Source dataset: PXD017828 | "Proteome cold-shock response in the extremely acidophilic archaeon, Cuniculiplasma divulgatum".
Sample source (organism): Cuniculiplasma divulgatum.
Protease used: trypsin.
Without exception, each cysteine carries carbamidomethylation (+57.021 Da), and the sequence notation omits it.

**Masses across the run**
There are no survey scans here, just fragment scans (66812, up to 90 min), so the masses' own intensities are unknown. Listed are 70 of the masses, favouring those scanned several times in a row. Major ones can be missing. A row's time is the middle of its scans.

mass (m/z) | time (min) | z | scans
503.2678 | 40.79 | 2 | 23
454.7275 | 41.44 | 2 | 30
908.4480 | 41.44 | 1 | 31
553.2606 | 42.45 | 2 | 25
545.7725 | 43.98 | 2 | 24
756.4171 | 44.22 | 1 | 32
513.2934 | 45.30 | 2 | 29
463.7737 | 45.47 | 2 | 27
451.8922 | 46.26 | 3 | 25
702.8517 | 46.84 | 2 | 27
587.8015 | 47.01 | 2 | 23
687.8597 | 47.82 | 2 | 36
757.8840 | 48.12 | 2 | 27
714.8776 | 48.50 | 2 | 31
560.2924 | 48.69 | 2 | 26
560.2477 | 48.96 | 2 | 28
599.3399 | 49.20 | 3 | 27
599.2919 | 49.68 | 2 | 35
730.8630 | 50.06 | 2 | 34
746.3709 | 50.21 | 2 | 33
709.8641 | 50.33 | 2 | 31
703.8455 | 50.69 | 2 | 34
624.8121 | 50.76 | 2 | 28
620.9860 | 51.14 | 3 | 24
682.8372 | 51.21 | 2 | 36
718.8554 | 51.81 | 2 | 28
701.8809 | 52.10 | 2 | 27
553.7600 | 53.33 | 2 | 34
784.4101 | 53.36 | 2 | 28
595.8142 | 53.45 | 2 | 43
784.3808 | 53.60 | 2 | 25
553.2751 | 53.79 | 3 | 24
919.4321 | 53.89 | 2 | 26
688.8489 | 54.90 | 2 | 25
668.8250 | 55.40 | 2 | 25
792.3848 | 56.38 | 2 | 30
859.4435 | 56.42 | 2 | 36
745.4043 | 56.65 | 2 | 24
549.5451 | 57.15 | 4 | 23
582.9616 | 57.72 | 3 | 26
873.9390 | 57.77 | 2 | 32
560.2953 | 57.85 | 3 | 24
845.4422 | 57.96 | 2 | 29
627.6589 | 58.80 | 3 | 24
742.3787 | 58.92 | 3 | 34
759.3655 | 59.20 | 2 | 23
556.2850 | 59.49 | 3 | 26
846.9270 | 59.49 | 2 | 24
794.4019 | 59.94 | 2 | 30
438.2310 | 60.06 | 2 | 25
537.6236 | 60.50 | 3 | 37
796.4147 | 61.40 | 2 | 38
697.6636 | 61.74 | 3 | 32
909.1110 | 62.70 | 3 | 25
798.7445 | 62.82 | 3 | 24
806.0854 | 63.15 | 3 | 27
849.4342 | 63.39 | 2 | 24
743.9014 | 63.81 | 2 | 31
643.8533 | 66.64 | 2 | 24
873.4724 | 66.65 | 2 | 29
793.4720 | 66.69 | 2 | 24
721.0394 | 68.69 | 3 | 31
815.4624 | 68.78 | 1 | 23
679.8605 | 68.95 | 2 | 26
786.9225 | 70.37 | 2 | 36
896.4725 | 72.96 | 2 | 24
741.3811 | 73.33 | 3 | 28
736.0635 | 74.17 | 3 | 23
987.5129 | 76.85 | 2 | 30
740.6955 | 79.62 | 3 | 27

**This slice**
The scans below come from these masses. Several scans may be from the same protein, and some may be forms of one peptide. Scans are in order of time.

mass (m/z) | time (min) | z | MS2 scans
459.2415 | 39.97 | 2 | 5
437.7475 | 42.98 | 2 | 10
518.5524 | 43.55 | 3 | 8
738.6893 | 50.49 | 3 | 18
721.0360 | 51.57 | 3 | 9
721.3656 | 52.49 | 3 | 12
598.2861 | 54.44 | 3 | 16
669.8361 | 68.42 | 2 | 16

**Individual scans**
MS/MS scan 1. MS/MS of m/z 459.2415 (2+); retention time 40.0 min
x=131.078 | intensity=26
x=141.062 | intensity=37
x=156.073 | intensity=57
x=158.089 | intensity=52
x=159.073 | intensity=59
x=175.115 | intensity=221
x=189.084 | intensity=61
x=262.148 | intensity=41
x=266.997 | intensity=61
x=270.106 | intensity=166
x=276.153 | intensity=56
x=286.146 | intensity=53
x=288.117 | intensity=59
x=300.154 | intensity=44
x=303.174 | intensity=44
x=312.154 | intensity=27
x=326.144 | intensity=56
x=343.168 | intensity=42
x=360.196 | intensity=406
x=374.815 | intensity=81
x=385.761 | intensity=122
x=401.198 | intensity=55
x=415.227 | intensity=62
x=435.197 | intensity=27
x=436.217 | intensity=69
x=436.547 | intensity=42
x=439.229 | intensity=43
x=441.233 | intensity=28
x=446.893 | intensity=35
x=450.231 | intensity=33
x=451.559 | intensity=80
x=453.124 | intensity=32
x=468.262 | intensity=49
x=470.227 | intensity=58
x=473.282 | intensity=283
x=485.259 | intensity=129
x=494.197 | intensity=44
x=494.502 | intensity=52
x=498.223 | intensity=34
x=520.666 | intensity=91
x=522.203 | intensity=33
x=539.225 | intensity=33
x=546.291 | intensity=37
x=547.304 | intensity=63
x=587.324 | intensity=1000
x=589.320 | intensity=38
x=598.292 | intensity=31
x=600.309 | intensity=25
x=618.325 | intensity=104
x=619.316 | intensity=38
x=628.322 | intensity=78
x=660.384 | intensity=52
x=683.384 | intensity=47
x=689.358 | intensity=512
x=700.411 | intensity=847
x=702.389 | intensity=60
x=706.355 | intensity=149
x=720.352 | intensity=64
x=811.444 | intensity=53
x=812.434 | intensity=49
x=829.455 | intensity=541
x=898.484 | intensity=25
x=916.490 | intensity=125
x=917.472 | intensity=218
Identified fragments: none made
Ranked matches: no reliable match

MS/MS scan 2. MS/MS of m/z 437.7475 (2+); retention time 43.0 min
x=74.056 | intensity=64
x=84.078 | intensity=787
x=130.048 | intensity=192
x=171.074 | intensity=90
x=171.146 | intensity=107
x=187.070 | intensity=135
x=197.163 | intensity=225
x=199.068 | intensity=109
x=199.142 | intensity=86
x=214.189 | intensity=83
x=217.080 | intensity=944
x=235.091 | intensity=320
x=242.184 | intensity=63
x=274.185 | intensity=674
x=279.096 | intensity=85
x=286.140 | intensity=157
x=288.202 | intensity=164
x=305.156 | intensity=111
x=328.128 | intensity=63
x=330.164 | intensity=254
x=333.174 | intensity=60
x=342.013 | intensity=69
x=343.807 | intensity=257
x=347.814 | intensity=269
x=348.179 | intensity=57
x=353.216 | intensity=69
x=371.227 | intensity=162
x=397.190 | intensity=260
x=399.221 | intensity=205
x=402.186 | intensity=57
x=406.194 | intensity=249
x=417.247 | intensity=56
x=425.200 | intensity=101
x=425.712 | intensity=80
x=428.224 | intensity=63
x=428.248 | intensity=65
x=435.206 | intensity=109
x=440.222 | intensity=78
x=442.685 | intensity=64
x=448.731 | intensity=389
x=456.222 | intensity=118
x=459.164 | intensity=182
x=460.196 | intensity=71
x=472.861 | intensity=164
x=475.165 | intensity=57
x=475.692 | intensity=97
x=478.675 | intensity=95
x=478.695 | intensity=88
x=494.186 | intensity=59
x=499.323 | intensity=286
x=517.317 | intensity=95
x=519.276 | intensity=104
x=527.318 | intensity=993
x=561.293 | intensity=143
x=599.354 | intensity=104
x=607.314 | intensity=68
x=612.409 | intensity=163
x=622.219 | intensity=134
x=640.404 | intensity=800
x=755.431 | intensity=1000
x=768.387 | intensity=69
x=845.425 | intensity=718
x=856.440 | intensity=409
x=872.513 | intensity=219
Identified fragments: none made
Ranked matches: unassigned

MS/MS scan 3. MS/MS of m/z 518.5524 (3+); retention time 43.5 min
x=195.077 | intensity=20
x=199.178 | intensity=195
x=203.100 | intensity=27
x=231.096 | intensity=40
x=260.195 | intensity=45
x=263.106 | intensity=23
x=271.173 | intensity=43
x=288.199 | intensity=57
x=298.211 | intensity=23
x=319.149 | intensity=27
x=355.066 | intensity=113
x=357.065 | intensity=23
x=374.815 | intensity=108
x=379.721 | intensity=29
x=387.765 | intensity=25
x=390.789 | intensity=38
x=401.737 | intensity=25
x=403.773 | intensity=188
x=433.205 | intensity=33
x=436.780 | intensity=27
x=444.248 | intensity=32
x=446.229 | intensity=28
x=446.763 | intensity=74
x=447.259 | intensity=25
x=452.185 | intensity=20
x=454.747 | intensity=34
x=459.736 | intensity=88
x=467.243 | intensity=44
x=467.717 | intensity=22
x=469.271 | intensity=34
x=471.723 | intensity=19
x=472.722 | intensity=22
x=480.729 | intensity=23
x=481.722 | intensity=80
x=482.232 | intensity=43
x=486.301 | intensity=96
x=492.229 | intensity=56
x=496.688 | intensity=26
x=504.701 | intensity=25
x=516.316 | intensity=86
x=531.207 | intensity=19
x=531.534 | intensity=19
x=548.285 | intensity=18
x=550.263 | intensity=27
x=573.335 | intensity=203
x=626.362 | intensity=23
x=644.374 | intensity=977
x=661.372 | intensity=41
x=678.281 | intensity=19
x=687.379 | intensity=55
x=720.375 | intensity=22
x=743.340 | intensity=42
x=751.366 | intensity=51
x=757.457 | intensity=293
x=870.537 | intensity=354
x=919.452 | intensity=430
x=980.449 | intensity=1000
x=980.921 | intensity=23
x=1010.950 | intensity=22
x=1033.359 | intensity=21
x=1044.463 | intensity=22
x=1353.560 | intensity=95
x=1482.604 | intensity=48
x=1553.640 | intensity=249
Identified fragments:
  492.229 y4
  1044.463 y8
  1353.560 y11 +DGH
  1482.604 y12 +E
  1553.640 prec
Ranked matches:
1. AEDGHFFEETDEK (prob. 90%)
Source protein: Acylaminoacyl-peptidase (CSP5_1971, A0A1N5WSK1)

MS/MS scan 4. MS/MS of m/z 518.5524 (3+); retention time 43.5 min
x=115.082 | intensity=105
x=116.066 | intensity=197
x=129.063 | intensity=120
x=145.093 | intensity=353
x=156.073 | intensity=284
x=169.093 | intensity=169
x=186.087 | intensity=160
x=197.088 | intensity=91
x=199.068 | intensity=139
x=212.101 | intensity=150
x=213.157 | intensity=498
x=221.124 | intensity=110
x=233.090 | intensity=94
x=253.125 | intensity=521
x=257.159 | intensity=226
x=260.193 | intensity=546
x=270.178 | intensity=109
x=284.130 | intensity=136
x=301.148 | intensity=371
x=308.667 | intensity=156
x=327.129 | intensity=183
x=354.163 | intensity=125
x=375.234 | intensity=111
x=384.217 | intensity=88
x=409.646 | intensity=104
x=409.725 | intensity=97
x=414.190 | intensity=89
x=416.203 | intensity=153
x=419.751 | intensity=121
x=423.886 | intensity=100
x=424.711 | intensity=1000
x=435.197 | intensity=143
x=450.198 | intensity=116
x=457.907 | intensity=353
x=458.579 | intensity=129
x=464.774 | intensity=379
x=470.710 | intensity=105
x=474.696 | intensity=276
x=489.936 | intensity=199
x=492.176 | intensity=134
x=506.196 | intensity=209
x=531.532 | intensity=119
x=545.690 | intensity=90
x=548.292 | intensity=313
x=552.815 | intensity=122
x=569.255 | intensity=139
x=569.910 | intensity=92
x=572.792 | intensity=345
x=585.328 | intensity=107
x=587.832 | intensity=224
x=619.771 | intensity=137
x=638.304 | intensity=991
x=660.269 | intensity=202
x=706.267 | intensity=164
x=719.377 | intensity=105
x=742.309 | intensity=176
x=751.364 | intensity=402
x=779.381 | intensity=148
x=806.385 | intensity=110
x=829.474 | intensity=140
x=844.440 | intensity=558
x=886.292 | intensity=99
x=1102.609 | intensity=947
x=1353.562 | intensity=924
Identified fragments:
  619.771 y10++
  1353.562 y11 +D
  492.176 b5-H2O
Ranked matches:
1. AEDGHFFEETDEK (prob. 60%)
Source protein: Acylaminoacyl-peptidase (CSP5_1971, A0A1N5WSK1), if the peptide is right

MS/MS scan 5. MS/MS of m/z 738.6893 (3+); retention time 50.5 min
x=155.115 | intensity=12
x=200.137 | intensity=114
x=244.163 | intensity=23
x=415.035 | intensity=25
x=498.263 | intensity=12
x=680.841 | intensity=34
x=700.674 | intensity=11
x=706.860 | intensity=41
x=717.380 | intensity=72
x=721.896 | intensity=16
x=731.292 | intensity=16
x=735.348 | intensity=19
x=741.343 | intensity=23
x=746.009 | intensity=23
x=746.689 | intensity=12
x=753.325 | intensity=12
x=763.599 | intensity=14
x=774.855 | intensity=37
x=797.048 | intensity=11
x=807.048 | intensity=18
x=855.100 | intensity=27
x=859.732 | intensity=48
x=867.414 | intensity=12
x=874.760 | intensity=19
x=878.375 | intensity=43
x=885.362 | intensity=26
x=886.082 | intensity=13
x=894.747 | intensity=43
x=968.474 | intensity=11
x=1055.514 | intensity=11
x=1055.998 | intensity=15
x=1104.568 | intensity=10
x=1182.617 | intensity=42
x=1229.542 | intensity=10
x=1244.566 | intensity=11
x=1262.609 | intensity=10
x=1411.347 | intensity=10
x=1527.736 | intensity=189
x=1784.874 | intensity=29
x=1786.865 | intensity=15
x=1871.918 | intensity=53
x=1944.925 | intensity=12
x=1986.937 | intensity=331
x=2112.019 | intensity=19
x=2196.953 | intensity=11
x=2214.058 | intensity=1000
Identified fragments:
  244.163 y2 +PK
  1182.617 y11
  1784.874 y17
  1871.918 y18 +S
  1986.937 y19 +D
  700.674 y20+++ +I
  2214.058 prec
Ranked matches:
1. NIDSGSEESISESGHQLSLPK (prob. 90%)
Source protein: Acylaminoacyl-peptidase (CSP5_1971, A0A1N5WSK1)

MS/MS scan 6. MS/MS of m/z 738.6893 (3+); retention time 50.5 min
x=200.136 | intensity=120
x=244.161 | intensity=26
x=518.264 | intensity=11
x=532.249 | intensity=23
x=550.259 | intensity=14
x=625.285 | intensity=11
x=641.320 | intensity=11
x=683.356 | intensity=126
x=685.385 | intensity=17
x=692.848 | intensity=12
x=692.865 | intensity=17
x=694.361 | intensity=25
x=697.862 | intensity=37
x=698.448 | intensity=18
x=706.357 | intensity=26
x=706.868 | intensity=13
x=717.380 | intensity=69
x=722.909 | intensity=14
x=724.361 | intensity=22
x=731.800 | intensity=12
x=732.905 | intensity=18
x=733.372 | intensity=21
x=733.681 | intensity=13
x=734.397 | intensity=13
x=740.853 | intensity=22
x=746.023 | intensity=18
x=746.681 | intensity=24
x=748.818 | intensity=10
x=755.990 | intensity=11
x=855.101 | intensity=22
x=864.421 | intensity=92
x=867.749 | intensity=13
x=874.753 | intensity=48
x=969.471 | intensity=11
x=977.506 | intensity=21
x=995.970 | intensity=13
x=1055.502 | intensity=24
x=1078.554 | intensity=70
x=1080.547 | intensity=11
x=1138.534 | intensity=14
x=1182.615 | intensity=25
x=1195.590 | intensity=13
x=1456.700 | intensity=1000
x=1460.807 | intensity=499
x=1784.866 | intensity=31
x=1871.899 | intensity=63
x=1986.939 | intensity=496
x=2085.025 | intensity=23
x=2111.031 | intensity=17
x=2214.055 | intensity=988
Same precursor as scan 5 and at about the same time. Recurring here: scan 5's y2, y11, y17, y18 and y19.
Identified fragments:
  244.161 y2 +PK
  1182.615 y11
  864.421 y16++
  1784.866 y17 +G
  1871.899 y18 +S
  1986.939 y19 +D
  1078.554 y10-NH3
  683.356 y13-NH3++
  200.136 a2
  2214.055 prec
Ranked matches:
1. NIDSGSEESISESGHQLSLPK (prob. 90%)
Source protein: Acylaminoacyl-peptidase (CSP5_1971, A0A1N5WSK1)

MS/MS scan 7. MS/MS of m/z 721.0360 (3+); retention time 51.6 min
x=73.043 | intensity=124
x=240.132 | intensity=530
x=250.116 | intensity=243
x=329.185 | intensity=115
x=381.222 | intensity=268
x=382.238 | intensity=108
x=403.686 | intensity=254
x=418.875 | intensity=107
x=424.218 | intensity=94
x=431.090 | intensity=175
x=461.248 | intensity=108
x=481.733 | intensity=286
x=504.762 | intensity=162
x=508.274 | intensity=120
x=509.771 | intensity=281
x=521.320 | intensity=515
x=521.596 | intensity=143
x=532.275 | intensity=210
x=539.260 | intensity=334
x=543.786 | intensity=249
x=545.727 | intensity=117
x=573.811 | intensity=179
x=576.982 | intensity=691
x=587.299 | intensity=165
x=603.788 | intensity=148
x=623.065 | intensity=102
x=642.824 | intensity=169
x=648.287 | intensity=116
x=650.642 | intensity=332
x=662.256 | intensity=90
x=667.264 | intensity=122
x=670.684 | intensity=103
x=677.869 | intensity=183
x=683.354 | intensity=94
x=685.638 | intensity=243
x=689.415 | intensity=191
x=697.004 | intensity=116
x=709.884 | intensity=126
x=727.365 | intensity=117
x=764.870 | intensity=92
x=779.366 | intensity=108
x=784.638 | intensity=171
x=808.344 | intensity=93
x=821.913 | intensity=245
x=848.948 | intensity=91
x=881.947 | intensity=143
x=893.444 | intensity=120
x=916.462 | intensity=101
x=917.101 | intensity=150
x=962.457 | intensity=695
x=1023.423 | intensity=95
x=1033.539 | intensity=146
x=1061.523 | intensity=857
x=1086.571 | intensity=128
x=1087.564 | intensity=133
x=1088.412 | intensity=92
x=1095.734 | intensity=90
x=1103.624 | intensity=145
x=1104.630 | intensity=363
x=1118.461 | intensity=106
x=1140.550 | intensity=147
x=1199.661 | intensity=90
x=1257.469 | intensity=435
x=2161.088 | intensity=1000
Identified fragments:
  962.457 y9
  481.733 y9++
  916.462 b8
  508.274 b9++ +V
  1086.571 b10 +A
  543.786 b10++
  1199.661 b11 +L
Ranked matches:
1. IYRPSNGQVALPSLSNDSSR (prob. 60%)
Source protein: Acylaminoacyl-peptidase (CSP5_1971, A0A1N5WSK1), if the peptide is right

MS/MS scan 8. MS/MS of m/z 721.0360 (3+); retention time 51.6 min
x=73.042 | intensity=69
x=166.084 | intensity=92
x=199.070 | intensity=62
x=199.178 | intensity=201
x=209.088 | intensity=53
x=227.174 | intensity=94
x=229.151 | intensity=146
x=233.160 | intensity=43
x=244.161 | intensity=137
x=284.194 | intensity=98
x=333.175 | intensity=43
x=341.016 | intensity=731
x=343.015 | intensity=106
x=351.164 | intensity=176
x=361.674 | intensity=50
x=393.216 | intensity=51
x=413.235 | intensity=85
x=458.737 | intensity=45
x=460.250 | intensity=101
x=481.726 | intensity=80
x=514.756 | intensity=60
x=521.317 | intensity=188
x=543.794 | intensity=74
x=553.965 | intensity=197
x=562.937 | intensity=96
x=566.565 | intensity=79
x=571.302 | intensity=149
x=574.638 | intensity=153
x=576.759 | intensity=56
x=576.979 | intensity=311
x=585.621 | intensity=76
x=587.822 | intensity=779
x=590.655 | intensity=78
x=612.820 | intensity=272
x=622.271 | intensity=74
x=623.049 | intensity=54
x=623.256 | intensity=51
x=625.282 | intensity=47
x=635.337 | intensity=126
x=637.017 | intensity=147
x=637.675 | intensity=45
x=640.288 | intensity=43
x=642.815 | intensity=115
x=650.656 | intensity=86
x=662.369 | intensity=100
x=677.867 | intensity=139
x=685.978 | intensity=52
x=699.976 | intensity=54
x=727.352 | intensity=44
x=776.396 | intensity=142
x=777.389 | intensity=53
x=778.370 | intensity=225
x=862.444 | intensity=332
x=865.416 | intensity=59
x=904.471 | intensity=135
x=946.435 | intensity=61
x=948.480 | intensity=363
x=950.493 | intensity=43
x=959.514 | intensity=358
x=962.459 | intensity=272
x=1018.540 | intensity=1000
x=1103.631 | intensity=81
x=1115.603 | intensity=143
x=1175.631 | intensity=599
Identified fragments:
  778.370 y7
  865.416 y8 +S
  962.459 y9 +P
  481.726 y9++
  458.737 b8++
  543.794 b10++ +VA
  950.493 b18++
Ranked matches:
1. IYRPSNGQVALPSLSNDSSR (prob. 90%)
Source protein: Acylaminoacyl-peptidase (CSP5_1971, A0A1N5WSK1)

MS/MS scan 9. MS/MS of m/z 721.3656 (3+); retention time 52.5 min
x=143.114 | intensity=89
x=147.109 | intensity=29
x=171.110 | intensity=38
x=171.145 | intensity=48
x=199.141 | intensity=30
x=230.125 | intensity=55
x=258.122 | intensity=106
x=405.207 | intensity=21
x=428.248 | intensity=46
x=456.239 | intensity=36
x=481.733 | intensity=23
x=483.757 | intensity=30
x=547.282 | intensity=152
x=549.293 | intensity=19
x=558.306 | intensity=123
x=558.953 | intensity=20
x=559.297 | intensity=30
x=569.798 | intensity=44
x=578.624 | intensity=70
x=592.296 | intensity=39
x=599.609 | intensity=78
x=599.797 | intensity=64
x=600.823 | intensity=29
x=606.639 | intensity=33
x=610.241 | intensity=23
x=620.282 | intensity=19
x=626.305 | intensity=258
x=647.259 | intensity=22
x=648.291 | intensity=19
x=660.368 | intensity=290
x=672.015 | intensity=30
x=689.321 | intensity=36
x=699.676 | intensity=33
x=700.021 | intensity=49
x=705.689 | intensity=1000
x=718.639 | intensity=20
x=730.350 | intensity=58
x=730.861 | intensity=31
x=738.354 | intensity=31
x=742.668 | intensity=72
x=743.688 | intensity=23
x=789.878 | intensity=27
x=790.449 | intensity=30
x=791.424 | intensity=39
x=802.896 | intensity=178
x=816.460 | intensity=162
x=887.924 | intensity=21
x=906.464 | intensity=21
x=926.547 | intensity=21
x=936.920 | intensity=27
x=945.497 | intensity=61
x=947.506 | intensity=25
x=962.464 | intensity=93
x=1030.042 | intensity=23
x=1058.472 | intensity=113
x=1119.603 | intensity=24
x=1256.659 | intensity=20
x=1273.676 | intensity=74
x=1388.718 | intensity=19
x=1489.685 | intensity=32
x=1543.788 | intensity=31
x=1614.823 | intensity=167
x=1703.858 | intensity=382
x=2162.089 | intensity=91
Identified fragments: none made
Ranked matches: not identified

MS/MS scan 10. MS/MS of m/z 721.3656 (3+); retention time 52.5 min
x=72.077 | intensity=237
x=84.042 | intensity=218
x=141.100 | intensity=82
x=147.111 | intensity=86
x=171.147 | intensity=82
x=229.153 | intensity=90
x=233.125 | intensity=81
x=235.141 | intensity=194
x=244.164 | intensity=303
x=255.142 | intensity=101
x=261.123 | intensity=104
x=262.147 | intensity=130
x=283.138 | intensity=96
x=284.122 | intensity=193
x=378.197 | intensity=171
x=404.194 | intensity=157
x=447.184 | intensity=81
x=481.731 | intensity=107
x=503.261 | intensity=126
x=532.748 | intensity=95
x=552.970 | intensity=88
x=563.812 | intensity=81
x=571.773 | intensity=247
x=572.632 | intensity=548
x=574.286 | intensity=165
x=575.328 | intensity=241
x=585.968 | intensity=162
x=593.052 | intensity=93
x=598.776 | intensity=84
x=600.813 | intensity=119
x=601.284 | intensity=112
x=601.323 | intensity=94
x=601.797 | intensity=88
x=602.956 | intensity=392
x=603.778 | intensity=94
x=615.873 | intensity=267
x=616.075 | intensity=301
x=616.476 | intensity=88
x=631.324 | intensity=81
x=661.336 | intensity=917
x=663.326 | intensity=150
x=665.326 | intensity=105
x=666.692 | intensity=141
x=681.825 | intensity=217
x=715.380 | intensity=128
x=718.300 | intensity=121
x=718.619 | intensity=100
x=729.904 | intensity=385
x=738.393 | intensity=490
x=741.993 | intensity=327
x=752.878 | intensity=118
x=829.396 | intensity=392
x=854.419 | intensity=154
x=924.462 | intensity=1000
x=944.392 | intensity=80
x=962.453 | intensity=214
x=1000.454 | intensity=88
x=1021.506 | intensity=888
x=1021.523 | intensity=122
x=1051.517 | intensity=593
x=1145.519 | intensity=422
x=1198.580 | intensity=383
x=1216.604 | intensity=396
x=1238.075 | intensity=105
Identified fragments: none made
Ranked matches: no reliable match

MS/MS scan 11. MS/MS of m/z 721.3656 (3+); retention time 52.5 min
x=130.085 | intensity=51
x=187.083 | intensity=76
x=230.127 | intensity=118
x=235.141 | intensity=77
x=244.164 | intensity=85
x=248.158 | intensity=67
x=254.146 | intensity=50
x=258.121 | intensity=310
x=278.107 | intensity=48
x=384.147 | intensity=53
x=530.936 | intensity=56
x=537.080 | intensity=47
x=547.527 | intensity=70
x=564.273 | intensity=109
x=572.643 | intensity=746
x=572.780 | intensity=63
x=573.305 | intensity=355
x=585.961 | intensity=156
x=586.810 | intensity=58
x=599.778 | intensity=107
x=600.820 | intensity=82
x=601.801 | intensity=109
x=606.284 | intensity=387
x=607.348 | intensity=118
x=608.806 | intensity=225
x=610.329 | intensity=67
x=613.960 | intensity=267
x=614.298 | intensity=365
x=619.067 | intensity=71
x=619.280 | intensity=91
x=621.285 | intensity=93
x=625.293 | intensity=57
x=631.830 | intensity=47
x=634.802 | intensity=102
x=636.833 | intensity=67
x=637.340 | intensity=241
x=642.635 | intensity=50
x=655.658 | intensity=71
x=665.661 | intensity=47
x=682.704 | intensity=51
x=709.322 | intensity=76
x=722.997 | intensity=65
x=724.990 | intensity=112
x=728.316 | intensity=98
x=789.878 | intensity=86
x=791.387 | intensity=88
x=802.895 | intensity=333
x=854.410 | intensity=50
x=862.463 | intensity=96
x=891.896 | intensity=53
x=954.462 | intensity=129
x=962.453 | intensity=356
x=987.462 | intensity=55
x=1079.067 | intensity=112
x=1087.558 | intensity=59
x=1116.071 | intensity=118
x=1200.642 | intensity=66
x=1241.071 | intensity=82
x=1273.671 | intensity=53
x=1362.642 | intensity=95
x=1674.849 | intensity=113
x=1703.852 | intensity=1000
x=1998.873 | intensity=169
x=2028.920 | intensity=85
Identified fragments: none made
Ranked matches: not identified

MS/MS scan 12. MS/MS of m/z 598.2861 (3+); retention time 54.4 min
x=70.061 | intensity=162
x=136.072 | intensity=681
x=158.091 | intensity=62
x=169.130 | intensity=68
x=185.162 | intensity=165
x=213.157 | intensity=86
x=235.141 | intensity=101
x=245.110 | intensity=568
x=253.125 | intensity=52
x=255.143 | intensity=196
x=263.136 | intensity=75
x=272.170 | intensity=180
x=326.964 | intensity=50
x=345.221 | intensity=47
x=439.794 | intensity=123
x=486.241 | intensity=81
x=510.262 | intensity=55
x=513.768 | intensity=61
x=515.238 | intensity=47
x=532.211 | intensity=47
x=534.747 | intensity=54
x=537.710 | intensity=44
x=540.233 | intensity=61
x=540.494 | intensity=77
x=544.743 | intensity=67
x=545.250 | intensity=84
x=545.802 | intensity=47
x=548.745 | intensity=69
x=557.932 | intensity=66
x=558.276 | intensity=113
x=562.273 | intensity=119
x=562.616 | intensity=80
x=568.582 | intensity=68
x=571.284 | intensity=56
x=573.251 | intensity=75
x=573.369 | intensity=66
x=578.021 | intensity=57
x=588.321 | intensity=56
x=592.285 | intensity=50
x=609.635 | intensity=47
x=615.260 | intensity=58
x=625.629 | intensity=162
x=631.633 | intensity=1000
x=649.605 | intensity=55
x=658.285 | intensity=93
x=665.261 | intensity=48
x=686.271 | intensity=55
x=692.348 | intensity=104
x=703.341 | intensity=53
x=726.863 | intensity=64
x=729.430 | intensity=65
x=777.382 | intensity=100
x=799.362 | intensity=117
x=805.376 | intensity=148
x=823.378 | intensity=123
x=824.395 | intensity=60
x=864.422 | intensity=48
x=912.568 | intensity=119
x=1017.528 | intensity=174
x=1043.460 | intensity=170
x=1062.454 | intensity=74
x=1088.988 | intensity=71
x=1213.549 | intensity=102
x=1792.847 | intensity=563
Identified fragments: none made
Ranked matches: no confident match

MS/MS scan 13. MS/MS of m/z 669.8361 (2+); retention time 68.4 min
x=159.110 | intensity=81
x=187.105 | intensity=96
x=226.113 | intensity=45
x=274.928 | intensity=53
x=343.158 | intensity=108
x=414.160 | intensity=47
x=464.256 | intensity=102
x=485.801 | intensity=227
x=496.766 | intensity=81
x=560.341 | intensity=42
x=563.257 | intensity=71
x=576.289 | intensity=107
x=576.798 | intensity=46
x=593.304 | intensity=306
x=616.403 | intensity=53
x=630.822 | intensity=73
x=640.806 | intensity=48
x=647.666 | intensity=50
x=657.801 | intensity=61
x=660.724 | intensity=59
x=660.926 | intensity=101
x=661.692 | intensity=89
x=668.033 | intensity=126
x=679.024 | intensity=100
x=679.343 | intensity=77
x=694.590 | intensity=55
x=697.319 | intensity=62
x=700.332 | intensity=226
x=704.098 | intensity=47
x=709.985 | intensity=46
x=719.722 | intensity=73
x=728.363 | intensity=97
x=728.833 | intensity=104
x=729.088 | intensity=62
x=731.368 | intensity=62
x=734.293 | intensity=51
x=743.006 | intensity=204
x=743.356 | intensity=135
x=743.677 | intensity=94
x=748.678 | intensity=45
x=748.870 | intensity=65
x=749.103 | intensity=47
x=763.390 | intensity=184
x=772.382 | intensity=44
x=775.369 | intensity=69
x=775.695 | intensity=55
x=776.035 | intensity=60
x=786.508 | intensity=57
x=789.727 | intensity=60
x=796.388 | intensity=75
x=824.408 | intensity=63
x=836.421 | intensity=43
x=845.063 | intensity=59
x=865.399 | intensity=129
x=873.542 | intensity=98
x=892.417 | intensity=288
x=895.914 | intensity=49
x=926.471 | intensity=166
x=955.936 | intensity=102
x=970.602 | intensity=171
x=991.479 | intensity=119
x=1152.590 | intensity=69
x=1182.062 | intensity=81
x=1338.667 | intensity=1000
Identified fragments:
  563.257 y4
  892.417 y7 +ESI
  991.479 y8 +V
  1338.667 prec
Ranked matches:
1. LSFVESIWSDR (prob. 90%)
Source protein: Acylaminoacyl-peptidase (CSP5_1971, A0A1N5WSK1)

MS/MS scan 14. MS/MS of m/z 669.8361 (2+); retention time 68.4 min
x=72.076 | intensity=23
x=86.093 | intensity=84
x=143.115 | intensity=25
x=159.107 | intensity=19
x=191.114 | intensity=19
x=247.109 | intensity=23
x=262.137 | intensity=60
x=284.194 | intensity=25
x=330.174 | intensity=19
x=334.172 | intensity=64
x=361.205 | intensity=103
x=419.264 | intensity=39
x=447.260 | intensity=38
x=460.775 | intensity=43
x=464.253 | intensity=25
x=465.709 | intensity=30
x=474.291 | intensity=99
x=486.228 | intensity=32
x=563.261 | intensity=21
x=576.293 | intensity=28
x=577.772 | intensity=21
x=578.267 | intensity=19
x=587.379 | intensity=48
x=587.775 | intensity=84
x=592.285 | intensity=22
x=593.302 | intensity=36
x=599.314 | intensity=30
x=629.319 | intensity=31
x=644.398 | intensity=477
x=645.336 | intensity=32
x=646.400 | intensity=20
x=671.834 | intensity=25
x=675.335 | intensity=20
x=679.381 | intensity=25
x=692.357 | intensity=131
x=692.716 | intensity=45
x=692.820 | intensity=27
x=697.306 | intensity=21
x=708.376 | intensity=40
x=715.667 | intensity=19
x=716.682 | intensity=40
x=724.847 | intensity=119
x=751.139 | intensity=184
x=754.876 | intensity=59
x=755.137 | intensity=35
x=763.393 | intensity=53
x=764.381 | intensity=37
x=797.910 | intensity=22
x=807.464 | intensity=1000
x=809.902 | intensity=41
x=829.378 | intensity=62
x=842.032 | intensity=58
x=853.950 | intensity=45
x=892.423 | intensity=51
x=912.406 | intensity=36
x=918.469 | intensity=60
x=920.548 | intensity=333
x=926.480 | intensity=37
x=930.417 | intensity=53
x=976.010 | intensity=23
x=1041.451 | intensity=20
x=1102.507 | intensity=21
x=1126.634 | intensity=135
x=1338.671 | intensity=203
Identified fragments:
  563.261 y4
  892.423 y7 +ESI
  447.260 b4
  576.293 b5 +E
  645.336 b6-H2O
  419.264 a4
  1338.671 prec
Ranked matches:
1. LSFVESIWSDR (prob. 90%)
Source protein: Acylaminoacyl-peptidase (CSP5_1971, A0A1N5WSK1)

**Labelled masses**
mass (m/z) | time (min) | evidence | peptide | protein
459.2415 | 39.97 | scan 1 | unknown | -
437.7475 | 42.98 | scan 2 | unknown | -
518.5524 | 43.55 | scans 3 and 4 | AEDGHFFEETDEK | Acylaminoacyl-peptidase (A0A1N5WSK1)
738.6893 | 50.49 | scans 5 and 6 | NIDSGSEESISESGHQLSLPK | Acylaminoacyl-peptidase (A0A1N5WSK1)
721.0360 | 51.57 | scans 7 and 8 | IYRPSNGQVALPSLSNDSSR | Acylaminoacyl-peptidase (A0A1N5WSK1)
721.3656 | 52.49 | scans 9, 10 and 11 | unknown | -
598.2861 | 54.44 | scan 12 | unknown | -
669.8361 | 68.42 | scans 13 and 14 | LSFVESIWSDR | Acylaminoacyl-peptidase (A0A1N5WSK1)

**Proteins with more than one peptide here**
- Scans 3, 5, 6, 8, 13 and 14: 4 peptides of Acylaminoacyl-peptidase (CSP5_1971, A0A1N5WSK1). These scans cover residues 51-71, 136-148 and 209-239 of its 610 residues. Scans 4 and 7 may belong here too.